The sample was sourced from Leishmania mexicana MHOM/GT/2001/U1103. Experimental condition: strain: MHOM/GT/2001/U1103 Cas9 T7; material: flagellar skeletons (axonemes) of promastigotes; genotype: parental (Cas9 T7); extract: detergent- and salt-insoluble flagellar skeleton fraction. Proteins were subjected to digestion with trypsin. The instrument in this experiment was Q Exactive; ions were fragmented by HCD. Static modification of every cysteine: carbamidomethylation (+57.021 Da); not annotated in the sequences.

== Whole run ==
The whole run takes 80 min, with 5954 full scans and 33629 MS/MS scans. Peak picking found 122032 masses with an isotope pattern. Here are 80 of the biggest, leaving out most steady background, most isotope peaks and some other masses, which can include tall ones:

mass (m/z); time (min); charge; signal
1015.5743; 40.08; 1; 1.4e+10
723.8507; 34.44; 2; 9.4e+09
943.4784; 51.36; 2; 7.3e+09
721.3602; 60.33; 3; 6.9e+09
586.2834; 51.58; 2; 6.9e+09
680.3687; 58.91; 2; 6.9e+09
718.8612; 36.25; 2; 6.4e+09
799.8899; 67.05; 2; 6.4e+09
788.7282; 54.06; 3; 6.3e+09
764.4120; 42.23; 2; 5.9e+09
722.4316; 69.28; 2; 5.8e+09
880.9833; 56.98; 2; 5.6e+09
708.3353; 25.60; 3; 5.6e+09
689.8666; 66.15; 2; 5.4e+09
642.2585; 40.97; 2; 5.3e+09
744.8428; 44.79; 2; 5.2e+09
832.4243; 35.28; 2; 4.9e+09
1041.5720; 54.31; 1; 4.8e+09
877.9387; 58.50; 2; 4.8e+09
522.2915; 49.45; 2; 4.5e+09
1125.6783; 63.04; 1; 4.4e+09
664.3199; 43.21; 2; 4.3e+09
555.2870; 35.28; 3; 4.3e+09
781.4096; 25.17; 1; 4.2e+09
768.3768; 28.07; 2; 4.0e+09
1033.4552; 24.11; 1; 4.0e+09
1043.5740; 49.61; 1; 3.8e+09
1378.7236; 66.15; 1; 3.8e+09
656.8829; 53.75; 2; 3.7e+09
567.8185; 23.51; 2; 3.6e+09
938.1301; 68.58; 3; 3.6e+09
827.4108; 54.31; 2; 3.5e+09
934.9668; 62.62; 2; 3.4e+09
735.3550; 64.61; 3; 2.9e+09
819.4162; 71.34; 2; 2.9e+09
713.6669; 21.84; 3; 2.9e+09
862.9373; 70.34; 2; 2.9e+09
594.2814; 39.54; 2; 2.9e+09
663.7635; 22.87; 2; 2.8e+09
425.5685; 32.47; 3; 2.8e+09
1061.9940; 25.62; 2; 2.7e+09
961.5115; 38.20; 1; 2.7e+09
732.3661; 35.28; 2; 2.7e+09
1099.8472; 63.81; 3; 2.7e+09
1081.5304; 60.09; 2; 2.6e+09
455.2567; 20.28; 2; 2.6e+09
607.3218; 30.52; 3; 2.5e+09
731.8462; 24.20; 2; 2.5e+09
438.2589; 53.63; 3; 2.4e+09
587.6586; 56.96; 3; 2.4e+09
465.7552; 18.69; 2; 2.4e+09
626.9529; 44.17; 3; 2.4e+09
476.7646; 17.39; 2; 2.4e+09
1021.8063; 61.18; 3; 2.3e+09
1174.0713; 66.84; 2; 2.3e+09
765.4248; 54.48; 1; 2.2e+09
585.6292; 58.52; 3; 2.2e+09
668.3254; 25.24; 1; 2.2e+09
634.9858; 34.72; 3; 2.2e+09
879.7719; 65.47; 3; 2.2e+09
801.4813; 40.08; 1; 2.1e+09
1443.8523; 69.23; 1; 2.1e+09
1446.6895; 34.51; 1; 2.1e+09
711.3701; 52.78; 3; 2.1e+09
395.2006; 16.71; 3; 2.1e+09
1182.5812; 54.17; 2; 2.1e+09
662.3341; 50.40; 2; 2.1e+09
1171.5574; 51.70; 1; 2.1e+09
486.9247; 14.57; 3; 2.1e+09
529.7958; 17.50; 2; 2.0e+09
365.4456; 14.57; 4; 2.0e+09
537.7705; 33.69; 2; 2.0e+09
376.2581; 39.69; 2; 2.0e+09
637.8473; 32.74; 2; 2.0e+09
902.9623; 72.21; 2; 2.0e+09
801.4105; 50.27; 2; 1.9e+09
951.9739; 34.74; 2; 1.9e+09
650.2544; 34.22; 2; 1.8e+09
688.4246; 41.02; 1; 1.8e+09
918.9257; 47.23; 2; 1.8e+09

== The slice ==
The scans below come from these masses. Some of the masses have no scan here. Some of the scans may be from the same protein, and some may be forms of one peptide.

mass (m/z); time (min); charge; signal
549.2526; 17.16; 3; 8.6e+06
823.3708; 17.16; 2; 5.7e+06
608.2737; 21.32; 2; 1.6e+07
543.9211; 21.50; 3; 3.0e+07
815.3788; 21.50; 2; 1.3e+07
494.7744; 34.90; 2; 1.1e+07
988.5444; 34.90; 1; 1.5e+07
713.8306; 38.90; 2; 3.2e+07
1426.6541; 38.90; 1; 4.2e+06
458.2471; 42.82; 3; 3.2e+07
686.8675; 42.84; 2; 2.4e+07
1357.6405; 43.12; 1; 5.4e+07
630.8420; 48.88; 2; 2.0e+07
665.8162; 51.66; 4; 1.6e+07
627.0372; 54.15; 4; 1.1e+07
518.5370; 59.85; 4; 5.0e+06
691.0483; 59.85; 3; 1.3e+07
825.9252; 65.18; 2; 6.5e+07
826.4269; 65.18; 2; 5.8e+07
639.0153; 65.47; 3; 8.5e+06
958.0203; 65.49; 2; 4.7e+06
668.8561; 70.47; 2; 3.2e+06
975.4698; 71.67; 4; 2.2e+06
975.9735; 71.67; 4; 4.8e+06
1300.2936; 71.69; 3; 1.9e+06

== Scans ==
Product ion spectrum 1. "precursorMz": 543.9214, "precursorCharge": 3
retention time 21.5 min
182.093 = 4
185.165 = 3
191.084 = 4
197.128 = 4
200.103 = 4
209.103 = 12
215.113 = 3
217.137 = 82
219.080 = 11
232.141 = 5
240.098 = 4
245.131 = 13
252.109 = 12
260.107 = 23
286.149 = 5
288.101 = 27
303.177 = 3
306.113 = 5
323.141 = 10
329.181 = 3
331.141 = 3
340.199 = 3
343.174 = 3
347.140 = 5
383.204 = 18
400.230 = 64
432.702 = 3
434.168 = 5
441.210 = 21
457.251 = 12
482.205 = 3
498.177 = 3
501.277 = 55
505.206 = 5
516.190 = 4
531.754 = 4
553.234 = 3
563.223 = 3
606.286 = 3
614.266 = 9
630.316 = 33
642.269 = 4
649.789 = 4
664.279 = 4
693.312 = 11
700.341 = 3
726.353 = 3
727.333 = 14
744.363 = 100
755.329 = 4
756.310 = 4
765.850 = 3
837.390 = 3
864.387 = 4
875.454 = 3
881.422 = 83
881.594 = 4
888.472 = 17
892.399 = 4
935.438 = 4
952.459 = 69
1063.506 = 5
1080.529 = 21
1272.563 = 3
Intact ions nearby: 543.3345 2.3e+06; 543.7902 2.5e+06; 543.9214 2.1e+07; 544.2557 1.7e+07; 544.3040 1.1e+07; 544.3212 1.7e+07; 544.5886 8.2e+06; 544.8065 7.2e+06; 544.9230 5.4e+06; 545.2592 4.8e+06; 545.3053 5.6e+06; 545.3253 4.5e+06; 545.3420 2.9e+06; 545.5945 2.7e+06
Potential peptides:
* LMSSMQAHNETPAGR | confident
Protein: Dynein heavy chain, cytoplasmic (LMXM_25_0980, E9AXH6)
Fragment ions:
232.141	y2
303.177	y3
400.230	y4
501.277	y5
630.316	y6
744.363	y7
881.422	y8
441.210	y8++
952.459	y9
1080.529	y10
606.286	y11++
649.789	y12++
693.312	y13++
245.131	b2
215.113	y2-NH3
286.149	y3-NH3
383.204	y4-NH3
726.353	y7-H2O
727.333	y7-NH3
864.387	y8-NH3
432.702	y8-NH3++
935.438	y9-NH3
1063.506	y10-NH3
531.754	y10-H2O++
217.137	a2
191.084	int MS-CO
200.103	int QA
209.103	int AH
219.080	int MS
252.109	int HN
260.107	int MQ
288.101	int MSS-H2O
306.113	int MSS
331.141	int MQA
347.140	int SMQ
434.168	int SSMQ

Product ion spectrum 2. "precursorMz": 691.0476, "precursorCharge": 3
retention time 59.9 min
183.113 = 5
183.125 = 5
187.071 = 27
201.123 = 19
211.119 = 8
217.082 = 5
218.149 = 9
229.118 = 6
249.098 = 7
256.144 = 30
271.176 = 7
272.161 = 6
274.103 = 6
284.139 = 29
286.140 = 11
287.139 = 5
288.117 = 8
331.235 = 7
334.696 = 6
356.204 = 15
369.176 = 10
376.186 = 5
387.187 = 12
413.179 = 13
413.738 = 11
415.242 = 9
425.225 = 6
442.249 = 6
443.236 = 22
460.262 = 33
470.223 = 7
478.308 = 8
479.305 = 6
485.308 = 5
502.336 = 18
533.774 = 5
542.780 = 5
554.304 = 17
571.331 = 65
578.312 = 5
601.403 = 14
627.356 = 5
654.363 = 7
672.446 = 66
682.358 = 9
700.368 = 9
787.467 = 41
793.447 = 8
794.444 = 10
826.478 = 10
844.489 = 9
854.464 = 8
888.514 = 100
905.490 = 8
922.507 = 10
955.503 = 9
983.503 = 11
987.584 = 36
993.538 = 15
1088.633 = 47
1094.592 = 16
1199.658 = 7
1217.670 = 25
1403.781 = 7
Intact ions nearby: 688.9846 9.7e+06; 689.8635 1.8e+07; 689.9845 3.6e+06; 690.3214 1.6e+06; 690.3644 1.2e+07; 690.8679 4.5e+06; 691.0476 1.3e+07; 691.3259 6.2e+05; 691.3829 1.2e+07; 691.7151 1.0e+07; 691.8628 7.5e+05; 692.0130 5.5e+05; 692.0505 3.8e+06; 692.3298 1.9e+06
Potential peptides:
* RAQSKPWETVTDAVTLLR | confident
Protein: Dynein heavy chain, cytoplasmic (LMXM_25_0980, E9AXH6)
Fragment ions:
502.336	y4
601.403	y5
672.446	y6
787.467	y7
888.514	y8
987.584	y9
1088.633	y10
1217.670	y11
922.507	y16++
356.204	b3
443.236	b4
571.331	b5
334.696	b6++
854.464	b7
983.503	b8
542.780	b9++
271.176	y2-NH3
485.308	y4-NH3
1199.658	y11-H2O
211.119	b2-NH3
425.225	b4-H2O
554.304	b5-NH3
533.774	b9-H2O++
415.242	a4
183.113	int TV-H2O
187.071	int DA
201.123	int TV
217.082	int TD
256.144	int PW-CO
272.161	int AVT
284.139	int PW
286.140	int DAV
288.117	int TDA
387.187	int VTDA
413.179	int PWE

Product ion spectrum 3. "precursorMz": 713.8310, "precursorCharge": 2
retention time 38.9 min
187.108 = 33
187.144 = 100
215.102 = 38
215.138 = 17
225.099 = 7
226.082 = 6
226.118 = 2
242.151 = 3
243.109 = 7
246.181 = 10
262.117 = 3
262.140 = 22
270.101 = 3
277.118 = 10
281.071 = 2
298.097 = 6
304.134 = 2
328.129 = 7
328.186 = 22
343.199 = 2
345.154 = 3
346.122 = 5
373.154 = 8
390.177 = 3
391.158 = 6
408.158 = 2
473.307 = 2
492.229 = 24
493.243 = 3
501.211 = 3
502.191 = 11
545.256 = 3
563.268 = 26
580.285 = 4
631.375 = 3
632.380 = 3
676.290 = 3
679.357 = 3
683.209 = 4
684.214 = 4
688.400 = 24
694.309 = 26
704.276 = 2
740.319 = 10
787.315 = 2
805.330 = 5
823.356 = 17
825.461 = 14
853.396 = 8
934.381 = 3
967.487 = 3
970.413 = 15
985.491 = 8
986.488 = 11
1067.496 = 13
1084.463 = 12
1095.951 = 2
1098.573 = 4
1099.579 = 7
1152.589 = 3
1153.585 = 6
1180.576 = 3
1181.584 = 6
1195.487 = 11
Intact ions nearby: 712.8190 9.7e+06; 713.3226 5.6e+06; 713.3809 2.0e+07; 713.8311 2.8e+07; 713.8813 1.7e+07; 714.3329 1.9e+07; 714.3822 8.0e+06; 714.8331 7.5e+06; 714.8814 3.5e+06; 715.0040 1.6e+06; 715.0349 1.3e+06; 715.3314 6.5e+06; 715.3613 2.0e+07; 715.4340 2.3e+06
Potential peptides:
* TIQNFEMATEDK | confident
Protein: Dynein heavy chain, cytoplasmic (LMXM_25_0980, E9AXH6)
Fragment ions:
262.140	y2
492.229	y4
563.268	y5
694.309	y6
823.356	y7
970.413	y8
1084.463	y9
215.138	b2
343.199	b3
545.256	y5-H2O
676.290	y6-H2O
805.330	y7-H2O
1195.487	y10-NH3
187.144	a2
242.151	int IQ
243.109	int QN
262.117	int NF
277.118	int FE
304.134	int MAT
346.122	int TED
390.177	int QNF
408.158	int FEM
Likely co-fragmented peptide: DVLLCHGGTGGLVK/2 at m/z 713.38, with b2 215.102, y2 246.181, b3 328.186, y5 473.307, y7 631.375, y8 688.400, y9 825.461, y10 985.491, b11 1067.496, y11 1098.573, b12 1180.576

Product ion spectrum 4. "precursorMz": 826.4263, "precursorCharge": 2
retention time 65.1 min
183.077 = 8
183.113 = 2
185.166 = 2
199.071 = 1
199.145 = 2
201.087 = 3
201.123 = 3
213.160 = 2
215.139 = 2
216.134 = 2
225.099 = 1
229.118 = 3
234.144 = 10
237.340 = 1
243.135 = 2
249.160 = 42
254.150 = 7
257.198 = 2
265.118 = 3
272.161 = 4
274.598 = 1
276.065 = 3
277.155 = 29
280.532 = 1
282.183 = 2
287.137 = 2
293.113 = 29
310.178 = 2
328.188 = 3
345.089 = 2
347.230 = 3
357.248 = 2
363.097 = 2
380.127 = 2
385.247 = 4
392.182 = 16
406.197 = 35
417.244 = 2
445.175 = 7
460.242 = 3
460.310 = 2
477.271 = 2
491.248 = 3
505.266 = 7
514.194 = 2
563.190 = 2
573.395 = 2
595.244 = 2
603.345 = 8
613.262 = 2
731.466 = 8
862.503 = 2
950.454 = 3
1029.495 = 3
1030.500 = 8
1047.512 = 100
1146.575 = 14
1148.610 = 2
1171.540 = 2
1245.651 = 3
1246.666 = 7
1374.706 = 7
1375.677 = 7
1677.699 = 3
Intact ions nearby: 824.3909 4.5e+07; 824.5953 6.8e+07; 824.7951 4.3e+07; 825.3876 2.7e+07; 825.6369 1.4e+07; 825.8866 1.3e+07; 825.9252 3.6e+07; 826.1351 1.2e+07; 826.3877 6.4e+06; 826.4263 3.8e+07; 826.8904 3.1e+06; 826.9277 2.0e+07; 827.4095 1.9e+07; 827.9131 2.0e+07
Potential peptides:
* IYEVVPSMESVLER with an M+1 precursor | confident
Protein: Dynein heavy chain, cytoplasmic (LMXM_25_0980, E9AXH6)
Fragment ions:
417.244	y3
603.345	y5
950.454	y8
1047.512	y9
1146.575	y10
1245.651	y11
1374.706	y12
277.155	b2
406.197	b3
505.266	b4
287.137	y2-NH3
1029.495	y9-H2O
1030.500	b9-H2O
249.160	a2
477.271	a4
185.166	int VL-CO
199.145	int VV
201.123	int EV-CO
213.160	int VL
215.139	int LE-CO
229.118	int EV
243.135	int LE
265.118	int YE-CO
293.113	int YE
310.178	int EVV-H2O
328.188	int EVV
392.182	int YEV
445.175	int PSME
491.248	int YEVV

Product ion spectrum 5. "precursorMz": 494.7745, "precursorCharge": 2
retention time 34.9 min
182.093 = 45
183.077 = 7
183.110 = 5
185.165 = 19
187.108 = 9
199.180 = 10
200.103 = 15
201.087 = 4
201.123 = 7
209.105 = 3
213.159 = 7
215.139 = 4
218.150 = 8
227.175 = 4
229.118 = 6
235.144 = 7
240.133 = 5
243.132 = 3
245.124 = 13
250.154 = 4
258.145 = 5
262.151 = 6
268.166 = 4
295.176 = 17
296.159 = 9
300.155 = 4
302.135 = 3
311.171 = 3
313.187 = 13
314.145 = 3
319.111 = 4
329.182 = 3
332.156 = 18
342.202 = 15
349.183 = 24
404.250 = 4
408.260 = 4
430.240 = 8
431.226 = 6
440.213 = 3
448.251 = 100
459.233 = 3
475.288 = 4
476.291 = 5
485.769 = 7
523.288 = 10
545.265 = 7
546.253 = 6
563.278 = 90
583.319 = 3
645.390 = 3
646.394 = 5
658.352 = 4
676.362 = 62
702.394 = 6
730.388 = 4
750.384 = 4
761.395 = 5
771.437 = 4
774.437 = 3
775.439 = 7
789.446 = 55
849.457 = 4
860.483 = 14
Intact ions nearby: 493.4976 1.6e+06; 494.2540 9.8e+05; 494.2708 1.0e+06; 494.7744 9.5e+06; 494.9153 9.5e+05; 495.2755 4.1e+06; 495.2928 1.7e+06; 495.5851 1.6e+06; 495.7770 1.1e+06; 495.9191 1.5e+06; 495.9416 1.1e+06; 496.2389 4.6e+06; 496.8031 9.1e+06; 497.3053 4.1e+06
Potential peptides:
* QALLDVSSR | confident
Protein: Dynein heavy chain, cytoplasmic (LMXM_25_0980, E9AXH6)
Fragment ions:
262.151	y2
349.183	y3
448.251	y4
563.278	y5
676.362	y6
789.446	y7
860.483	y8
200.103	b2
313.187	b3
245.124	y2-NH3
332.156	y3-NH3
430.240	y4-H2O
431.226	y4-NH3
545.265	y5-H2O
546.253	y5-NH3
658.352	y6-H2O
771.437	y7-H2O
182.093	b2-H2O
183.077	b2-NH3
295.176	b3-H2O
296.159	b3-NH3
408.260	b4-H2O
523.288	b5-H2O
485.769	p-H2O++
187.108	int VS
199.180	int LL-CO
201.123	int LD-CO
227.175	int LL
229.118	int LD
302.135	int DVS
342.202	int LLD

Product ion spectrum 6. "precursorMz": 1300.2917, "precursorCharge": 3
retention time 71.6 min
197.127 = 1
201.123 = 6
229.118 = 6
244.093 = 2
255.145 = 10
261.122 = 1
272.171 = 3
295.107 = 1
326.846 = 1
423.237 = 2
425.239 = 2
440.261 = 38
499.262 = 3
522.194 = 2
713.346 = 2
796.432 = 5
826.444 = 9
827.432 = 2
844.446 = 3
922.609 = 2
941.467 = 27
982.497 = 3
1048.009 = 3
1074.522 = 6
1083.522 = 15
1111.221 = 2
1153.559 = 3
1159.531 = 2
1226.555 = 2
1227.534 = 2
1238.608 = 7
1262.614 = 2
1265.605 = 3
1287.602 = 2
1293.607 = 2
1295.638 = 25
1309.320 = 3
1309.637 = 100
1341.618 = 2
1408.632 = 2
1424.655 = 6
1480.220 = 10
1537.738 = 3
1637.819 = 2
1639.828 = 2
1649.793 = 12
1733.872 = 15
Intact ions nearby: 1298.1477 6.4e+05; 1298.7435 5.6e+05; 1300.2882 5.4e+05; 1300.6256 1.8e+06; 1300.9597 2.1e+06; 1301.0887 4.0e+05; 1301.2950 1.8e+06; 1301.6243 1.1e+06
Potential peptides:
* DLVDQVRDPVYMANFMRDPVIDPETGEQVEPAPR | probable
Protein: Dynein heavy chain, cytoplasmic (LMXM_25_0980, E9AXH6)
Fragment ions:
272.171	y2
440.261	y4
796.432	y7
982.497	y9
1309.637	y12
1424.655	y13
1537.738	y14
1733.872	y16
229.118	b2
826.444	b7
941.467	b8
1295.638	b22++
255.145	y2-NH3
423.237	y4-NH3
201.123	a2
197.127	int PV
244.093	int DQ
425.239	int DPVI
499.262	int DQVR

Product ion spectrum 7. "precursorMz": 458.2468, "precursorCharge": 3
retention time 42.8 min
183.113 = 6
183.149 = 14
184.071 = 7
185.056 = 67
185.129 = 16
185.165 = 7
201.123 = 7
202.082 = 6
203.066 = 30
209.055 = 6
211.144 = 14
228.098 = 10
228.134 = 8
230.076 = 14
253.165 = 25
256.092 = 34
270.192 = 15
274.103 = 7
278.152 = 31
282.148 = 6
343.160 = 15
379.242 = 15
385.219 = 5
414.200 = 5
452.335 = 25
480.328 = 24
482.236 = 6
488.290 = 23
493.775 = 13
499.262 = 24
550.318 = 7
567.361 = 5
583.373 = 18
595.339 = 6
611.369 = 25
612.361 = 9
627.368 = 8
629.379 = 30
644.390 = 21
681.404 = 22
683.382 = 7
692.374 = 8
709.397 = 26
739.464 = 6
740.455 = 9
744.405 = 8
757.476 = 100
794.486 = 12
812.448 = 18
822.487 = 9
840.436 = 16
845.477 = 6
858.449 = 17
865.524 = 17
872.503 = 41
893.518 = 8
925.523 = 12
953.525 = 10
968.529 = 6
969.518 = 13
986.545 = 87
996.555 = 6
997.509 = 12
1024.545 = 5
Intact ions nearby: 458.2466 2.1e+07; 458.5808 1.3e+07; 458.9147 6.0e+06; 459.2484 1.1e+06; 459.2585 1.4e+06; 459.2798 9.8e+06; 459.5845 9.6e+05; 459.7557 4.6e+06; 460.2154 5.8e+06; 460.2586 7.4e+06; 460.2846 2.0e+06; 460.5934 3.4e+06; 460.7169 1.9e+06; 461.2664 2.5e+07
Potential peptides:
* DSAINDIRPIMK | confident
Protein: Dynein heavy chain, cytoplasmic (LMXM_25_0980, E9AXH6)
Fragment ions:
278.152	y2
488.290	y4
644.390	y5
757.476	y6
379.242	y6++
872.503	y7
986.545	y8
493.775	y8++
550.318	y9++
203.066	b2
274.103	b3
627.368	y5-NH3
740.455	y6-NH3
968.529	y8-H2O
969.518	y8-NH3
185.056	b2-H2O
256.092	b3-H2O
183.149	int PI-CO
185.129	int AI
202.082	int ND-CO
211.144	int PI
228.134	int IN
230.076	int ND
270.192	int IR
343.160	int IND
385.219	int DIR
414.200	int AIND
480.328	int IRPI
499.262	int NDIR

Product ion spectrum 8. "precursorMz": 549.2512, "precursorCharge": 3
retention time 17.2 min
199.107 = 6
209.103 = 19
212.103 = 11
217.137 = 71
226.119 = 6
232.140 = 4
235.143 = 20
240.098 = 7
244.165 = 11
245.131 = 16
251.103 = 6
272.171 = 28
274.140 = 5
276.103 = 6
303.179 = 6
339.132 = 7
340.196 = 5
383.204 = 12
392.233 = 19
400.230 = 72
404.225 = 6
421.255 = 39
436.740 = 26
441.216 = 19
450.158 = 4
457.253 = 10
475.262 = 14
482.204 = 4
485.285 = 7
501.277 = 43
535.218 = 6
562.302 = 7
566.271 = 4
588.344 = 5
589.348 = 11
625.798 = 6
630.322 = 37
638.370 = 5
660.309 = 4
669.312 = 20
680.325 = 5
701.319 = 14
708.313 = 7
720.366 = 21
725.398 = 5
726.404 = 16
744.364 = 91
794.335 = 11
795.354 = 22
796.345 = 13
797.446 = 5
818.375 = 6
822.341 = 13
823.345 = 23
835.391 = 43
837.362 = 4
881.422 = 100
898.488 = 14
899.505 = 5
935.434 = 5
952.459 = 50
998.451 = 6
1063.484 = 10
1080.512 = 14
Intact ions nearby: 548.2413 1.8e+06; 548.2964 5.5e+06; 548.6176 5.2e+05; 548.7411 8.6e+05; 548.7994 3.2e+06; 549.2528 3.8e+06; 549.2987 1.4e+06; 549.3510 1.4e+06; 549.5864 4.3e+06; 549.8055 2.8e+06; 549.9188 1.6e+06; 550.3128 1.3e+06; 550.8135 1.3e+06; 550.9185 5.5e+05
Compared with scan 1, this peptide measures about 15.99 Da heavier. Recurring here: that scan's y4, y5, y6, y7, y8, y8++, y9 and y10. Shifted by that mass, divided by the ion's charge: scan 1's y13++ to 701.319.
Potential peptides:
* LMSSM(+15.99)QAHNETPAGR | confident
Protein: Dynein heavy chain, cytoplasmic (LMXM_25_0980, E9AXH6)
Fragment ions:
232.140	y2
303.179	y3
400.230	y4
501.277	y5
630.322	y6
744.364	y7
881.422	y8
441.216	y8++
952.459	y9
1080.512	y10
701.319	y13++
245.131	b2
383.204	y4-NH3
935.434	y9-NH3
1063.484	y10-NH3
669.312	y13-CH4SO++
217.137	a2
199.107	int TP
209.103	int AH
226.119	int PAG
276.103	int M(+15.99)Q

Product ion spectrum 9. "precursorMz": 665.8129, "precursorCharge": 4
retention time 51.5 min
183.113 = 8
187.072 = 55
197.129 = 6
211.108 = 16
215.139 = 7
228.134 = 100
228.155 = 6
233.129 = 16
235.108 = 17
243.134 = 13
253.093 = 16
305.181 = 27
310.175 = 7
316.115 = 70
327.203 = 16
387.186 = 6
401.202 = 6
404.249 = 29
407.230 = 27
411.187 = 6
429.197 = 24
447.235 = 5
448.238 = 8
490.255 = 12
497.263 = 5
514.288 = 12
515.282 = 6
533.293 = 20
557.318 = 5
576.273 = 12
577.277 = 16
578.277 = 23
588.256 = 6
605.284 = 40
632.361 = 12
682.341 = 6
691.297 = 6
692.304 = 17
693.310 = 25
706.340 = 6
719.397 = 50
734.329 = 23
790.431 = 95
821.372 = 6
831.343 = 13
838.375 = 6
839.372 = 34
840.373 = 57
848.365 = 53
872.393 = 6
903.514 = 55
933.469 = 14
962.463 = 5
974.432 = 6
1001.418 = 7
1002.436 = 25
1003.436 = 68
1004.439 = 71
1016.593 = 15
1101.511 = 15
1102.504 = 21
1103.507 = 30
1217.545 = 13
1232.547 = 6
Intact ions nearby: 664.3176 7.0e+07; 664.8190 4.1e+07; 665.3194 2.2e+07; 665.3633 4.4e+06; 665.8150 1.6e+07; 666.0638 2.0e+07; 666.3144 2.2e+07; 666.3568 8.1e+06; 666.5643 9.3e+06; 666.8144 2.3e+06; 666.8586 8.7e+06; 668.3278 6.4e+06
Potential peptides:
* RWFDENIQNCIHDHLSSTPYK | probable
Protein: Dynein heavy chain, cytoplasmic (LMXM_25_0980, E9AXH6)
Fragment ions:
310.175	y2
407.230	y3
682.341	y6
490.255	b3
605.284	b4
734.329	b5
848.365	b6
578.277	y5-NH3
588.256	b4-NH3
831.343	b6-NH3
Likely co-fragmented peptide: INVYFDESAGGR/2 at m/z 664.32, with b2 228.134, b3 327.203, y6 576.273, y7 691.297, y8 838.375

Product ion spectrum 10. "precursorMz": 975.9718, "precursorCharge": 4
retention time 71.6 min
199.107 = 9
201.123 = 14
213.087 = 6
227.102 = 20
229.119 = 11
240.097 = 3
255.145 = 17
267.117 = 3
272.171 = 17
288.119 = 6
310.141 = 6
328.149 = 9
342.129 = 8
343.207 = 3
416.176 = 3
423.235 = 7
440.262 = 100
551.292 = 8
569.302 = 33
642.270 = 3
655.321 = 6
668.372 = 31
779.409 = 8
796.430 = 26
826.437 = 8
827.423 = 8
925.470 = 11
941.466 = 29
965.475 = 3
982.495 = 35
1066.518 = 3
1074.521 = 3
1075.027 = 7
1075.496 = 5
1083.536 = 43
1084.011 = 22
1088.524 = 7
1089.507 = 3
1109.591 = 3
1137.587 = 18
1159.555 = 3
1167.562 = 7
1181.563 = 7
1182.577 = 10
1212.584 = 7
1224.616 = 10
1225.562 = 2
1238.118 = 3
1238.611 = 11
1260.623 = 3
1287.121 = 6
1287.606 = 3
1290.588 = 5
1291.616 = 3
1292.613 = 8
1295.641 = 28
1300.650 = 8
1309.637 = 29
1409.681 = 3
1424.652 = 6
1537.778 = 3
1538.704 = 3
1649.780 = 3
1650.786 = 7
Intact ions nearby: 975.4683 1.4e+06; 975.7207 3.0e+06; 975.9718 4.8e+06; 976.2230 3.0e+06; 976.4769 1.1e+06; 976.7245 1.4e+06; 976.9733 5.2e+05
Potential peptides:
* DLVDQVRDPVYMANFMRDPVIDPETGEQVEPAPR with an M+2 precursor | likely
* DLVDQVRDPVYMAN(+0.98)FMRDPVIDPETGEQVEPAPR with an M+1 precursor | unlikely
Protein: Dynein heavy chain, cytoplasmic (LMXM_25_0980, E9AXH6)
Fragment ions (best match):
272.171	y2
343.207	y3
440.262	y4
569.302	y5
668.372	y6
796.430	y7
925.470	y8
982.495	y9
1083.536	y10
1212.584	y11
1309.637	y12
655.321	y12++
1424.652	y13
229.119	b2
826.437	b7
941.466	b8
1137.587	b10
1300.650	b11
1181.563	b20++
1238.118	b21++
255.145	y2-NH3
423.235	y4-NH3
551.292	y5-H2O
779.409	y7-NH3
965.475	y9-NH3
1066.518	y10-NH3
1291.616	y12-H2O
1292.613	y12-NH3
1287.121	b22-NH3++
201.123	a2
1109.591	a10
199.107	int PE-CO
213.087	int DP
227.102	int PE
288.119	int ETG
310.141	int PET-H2O
328.149	int PET
342.129	int DPE
416.176	int TGEQ
642.270	int PETGEQ
1238.611	b21++ isotope

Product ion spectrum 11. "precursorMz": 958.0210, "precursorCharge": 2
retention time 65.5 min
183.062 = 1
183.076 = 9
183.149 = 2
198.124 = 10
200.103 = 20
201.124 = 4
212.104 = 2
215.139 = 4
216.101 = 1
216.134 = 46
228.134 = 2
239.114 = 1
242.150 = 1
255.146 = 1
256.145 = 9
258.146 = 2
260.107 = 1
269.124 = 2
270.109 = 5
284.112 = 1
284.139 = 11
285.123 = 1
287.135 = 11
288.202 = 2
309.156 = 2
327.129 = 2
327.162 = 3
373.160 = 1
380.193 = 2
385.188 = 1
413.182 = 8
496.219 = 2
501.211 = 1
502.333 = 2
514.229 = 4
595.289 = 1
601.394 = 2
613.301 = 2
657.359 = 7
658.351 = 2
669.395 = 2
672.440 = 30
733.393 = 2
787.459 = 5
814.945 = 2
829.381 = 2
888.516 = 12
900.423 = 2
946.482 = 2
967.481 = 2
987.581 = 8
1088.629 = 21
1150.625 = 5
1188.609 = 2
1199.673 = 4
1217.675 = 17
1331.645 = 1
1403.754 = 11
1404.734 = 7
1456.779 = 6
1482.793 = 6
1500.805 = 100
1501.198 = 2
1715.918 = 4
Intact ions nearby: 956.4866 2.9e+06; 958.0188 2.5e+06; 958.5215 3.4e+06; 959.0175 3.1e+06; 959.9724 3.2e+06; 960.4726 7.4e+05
Against scan 2, the neutral mass is about 156.09 Da lighter. The peaks in common include that scan's y4, y6, y7, y8, y9, y10 and y11. Moved by the same mass: that scan's b4 to 287.135 (b3 here).
Potential peptides:
* AQSKPWETVTDAVTLLR | confident
Protein: Dynein heavy chain, cytoplasmic (LMXM_25_0980, E9AXH6)
Fragment ions:
288.202	y2
502.333	y4
672.440	y6
787.459	y7
888.516	y8
987.581	y9
1088.629	y10
1217.675	y11
1403.754	y12
1500.805	y13
814.945	y14++
1715.918	y15
200.103	b2
287.135	b3
1199.673	y11-H2O
1482.793	y13-H2O
183.076	b2-NH3
269.124	b3-H2O
270.109	b3-NH3
613.301	b11-H2O++
198.124	int SK-H2O
201.124	int TV
215.139	int TL
216.134	int SK
256.145	int PW-CO
284.139	int PW
413.182	int PWE
514.229	int PWET

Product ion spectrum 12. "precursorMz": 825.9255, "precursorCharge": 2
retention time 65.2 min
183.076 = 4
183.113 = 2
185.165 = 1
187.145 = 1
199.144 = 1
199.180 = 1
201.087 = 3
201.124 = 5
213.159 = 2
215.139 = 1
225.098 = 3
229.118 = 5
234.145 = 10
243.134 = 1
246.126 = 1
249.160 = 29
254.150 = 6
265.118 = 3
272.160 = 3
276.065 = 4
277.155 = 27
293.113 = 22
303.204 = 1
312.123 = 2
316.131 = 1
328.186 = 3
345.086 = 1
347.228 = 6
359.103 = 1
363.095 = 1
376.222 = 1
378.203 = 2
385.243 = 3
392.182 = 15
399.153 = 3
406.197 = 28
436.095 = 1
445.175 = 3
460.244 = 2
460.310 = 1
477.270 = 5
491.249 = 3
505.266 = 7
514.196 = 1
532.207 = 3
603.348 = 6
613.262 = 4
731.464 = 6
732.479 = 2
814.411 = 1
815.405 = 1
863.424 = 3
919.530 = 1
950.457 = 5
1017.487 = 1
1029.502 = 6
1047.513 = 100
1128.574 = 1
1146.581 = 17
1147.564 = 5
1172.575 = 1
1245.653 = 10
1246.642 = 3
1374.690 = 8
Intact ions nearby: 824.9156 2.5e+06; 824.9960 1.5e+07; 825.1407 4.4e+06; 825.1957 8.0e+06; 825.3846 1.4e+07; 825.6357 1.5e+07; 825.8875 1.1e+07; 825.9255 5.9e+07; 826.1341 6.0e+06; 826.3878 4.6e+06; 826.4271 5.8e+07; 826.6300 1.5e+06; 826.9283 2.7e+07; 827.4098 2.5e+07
Potential peptides:
* IYEVVPSMESVLER | confident
Protein: Dynein heavy chain, cytoplasmic (LMXM_25_0980, E9AXH6)
Fragment ions:
603.348	y5
863.424	y7
950.457	y8
1047.513	y9
1146.581	y10
1245.653	y11
1374.690	y12
277.155	b2
406.197	b3
505.266	b4
1029.502	y9-H2O
1128.574	y10-H2O
249.160	a2
378.203	a3
477.270	a4
185.165	int VL-CO
199.144	int VV
201.124	int EV-CO
213.159	int VL
215.139	int LE-CO
229.118	int EV
243.134	int LE
265.118	int YE-CO
293.113	int YE
316.131	int PSM
328.186	int EVV
392.182	int YEV
445.175	int PSME
491.249	int YEVV
532.207	int PSMES

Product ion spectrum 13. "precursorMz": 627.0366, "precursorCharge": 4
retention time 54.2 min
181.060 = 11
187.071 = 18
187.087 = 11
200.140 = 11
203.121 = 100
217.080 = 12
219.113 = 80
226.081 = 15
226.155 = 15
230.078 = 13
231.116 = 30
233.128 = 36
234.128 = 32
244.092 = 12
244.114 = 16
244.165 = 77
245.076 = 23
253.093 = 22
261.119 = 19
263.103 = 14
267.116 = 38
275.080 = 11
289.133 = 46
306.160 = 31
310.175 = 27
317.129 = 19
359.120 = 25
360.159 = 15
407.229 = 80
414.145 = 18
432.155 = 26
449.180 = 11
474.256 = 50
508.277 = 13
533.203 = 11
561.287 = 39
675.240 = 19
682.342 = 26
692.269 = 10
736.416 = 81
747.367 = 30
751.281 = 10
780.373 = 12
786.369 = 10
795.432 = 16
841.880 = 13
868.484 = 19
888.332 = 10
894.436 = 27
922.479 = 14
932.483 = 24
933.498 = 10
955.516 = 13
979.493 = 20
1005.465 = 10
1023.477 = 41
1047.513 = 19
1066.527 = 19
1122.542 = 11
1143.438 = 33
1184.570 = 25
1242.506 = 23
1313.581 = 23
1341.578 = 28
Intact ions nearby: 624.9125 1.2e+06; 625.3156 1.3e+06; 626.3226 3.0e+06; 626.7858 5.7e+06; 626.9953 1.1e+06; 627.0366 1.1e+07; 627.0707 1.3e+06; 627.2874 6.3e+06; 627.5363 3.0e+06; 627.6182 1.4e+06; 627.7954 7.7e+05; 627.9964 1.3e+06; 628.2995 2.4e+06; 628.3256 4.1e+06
Potential peptides:
* WFDENIQNCIHDHLSSTPYK with an M+1 precursor | likely
* WFDENIQ(+0.98)NCIHDHLSSTPYK | unlikely
Protein: Dynein heavy chain, cytoplasmic (LMXM_25_0980, E9AXH6)
Fragment ions (best match):
310.175	y2
407.229	y3
508.277	y4
682.342	y6
795.432	y7
932.483	y8
1047.513	y9
1184.570	y10
786.369	y13++
449.180	b3
692.269	b5
841.880	y14-NH3++
675.240	b5-NH3
306.160	a2

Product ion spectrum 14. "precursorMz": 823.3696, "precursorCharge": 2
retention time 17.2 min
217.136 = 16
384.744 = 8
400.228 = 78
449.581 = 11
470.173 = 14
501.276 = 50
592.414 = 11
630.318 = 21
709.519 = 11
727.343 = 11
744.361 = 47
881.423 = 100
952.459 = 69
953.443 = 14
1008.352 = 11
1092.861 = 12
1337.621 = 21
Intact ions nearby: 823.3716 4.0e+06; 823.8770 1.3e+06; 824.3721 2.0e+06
Same neutral mass as scan 8, in a different charge state and at about the same time. Shared peaks include that scan's y4, y5, y6, y7, y8 and y9.
Potential peptides:
* LMSSM(+15.99)QAHNETPAGR | possible
* LM(+15.99)SSMQAHNETPAGR | unlikely
Protein: Dynein heavy chain, cytoplasmic (LMXM_25_0980, E9AXH6)
Fragment ions (best match):
400.228	y4
501.276	y5
630.318	y6
744.361	y7
881.423	y8
952.459	y9
1337.621	y13-CH4SO
217.136	a2

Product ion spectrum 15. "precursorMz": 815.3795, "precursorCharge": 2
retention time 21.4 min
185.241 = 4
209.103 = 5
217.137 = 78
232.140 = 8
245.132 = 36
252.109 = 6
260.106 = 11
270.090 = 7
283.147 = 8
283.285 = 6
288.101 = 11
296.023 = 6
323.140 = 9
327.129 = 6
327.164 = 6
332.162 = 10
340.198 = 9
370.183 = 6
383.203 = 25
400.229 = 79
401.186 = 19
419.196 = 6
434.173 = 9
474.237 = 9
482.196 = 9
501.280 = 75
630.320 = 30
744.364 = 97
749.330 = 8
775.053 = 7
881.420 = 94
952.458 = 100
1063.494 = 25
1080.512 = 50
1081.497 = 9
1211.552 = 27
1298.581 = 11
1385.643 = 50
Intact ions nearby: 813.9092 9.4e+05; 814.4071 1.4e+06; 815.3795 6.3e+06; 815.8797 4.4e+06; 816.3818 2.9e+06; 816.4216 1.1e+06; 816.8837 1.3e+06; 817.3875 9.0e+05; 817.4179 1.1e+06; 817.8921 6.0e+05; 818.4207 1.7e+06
Same neutral mass as scan 1, in a different charge state and at about the same time. Recurring here: scan 1's y2, y4, y5, y6, y7, y8, y9 and y10.
Potential peptides:
* LMSSMQAHNETPAGR | confident
Protein: Dynein heavy chain, cytoplasmic (LMXM_25_0980, E9AXH6)
Fragment ions:
232.140	y2
400.229	y4
501.280	y5
630.320	y6
744.364	y7
881.420	y8
952.458	y9
1080.512	y10
1211.552	y11
1298.581	y12
1385.643	y13
245.132	b2
332.162	b3
419.196	b4
749.330	b7
383.203	y4-NH3
1063.494	y10-NH3
401.186	b4-H2O
217.137	a2
209.103	int AH
252.109	int HN
260.106	int MQ
327.164	int TPAG
434.173	int SSMQ
482.196	int HNET

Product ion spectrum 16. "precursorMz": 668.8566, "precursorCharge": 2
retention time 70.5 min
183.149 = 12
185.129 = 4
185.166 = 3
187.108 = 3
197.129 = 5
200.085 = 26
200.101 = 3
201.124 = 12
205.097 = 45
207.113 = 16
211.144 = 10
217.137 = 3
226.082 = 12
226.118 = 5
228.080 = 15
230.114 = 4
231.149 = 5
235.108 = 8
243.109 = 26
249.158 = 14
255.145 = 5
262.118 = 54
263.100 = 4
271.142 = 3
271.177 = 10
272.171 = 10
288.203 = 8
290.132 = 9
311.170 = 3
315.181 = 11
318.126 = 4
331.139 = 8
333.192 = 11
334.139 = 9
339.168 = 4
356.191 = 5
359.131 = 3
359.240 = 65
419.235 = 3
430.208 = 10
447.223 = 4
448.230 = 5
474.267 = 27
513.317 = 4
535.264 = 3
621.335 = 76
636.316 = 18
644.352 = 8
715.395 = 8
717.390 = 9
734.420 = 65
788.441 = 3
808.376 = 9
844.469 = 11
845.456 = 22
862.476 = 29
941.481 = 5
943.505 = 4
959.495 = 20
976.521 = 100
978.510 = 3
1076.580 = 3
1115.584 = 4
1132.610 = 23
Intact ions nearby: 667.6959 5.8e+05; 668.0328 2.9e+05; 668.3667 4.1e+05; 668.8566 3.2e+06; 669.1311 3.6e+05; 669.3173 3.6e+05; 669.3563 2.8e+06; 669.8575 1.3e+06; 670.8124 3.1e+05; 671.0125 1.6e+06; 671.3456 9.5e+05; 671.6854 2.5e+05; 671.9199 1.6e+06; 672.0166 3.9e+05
Potential peptides:
* GFGVNQLFDAIR | confident
Protein: Dynein heavy chain, cytoplasmic (LMXM_25_0980, E9AXH6)
Fragment ions:
288.203	y2
359.240	y3
474.267	y4
621.335	y5
734.420	y6
862.476	y7
976.521	y8
1132.610	y10
205.097	b2
262.118	b3
271.177	y2-NH3
717.390	y6-NH3
844.469	y7-H2O
845.456	y7-NH3
959.495	y8-NH3
1115.584	y10-NH3
185.129	int AI
235.108	int FD-CO
243.109	int NQ
263.100	int FD
334.139	int FDA
356.191	int NQL
447.223	int LFDA

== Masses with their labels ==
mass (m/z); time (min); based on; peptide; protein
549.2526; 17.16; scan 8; LMSSM(+15.99)QAHNETPAGR; Dynein heavy chain, cytoplasmic (E9AXH6)
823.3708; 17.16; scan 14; LMSSM(+15.99)QAHNETPAGR (site uncertain); Dynein heavy chain, cytoplasmic (E9AXH6)
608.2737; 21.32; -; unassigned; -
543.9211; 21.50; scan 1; LMSSMQAHNETPAGR; Dynein heavy chain, cytoplasmic (E9AXH6)
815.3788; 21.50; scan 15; LMSSMQAHNETPAGR; Dynein heavy chain, cytoplasmic (E9AXH6)
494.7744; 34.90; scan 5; QALLDVSSR; Dynein heavy chain, cytoplasmic (E9AXH6)
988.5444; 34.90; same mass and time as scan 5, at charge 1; QALLDVSSR; Dynein heavy chain, cytoplasmic (E9AXH6)
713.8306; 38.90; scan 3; TIQNFEMATEDK; Dynein heavy chain, cytoplasmic (E9AXH6)
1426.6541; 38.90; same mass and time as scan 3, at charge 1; TIQNFEMATEDK; Dynein heavy chain, cytoplasmic (E9AXH6)
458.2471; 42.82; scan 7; DSAINDIRPIMK; Dynein heavy chain, cytoplasmic (E9AXH6)
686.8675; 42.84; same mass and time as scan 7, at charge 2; DSAINDIRPIMK; Dynein heavy chain, cytoplasmic (E9AXH6)
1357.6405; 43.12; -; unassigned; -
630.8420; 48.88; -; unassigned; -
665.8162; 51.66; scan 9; RWFDENIQNCIHDHLSSTPYK; Dynein heavy chain, cytoplasmic (E9AXH6)
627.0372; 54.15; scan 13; WFDENIQNCIHDHLSSTPYK with an M+1 precursor (uncertain); Dynein heavy chain, cytoplasmic (E9AXH6)
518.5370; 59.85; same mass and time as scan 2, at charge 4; RAQSKPWETVTDAVTLLR; Dynein heavy chain, cytoplasmic (E9AXH6)
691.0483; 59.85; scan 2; RAQSKPWETVTDAVTLLR; Dynein heavy chain, cytoplasmic (E9AXH6)
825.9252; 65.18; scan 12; IYEVVPSMESVLER; Dynein heavy chain, cytoplasmic (E9AXH6)
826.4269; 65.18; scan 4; IYEVVPSMESVLER with an M+1 precursor; Dynein heavy chain, cytoplasmic (E9AXH6)
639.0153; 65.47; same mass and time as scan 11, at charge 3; AQSKPWETVTDAVTLLR; Dynein heavy chain, cytoplasmic (E9AXH6)
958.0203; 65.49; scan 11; AQSKPWETVTDAVTLLR; Dynein heavy chain, cytoplasmic (E9AXH6)
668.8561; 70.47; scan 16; GFGVNQLFDAIR; Dynein heavy chain, cytoplasmic (E9AXH6)
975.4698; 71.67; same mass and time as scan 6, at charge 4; DLVDQVRDPVYMANFMRDPVIDPETGEQVEPAPR; Dynein heavy chain, cytoplasmic (E9AXH6)
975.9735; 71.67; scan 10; DLVDQVRDPVYMANFMRDPVIDPETGEQVEPAPR with an M+2 precursor (uncertain); Dynein heavy chain, cytoplasmic (E9AXH6)
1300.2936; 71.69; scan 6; DLVDQVRDPVYMANFMRDPVIDPETGEQVEPAPR; Dynein heavy chain, cytoplasmic (E9AXH6)

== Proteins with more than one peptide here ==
- Scans 1, 2, 3, 4, 5, 6, 7, 8, 9, 10, 11, 12, 13, 14, 15 and 16: 11 peptides of Dynein heavy chain, cytoplasmic (LMXM_25_0980, E9AXH6). These scans cover residues 2827-2844, 2865-2948, 3011-3022, 3071-3082 and 3146-3166 of its 4702 residues.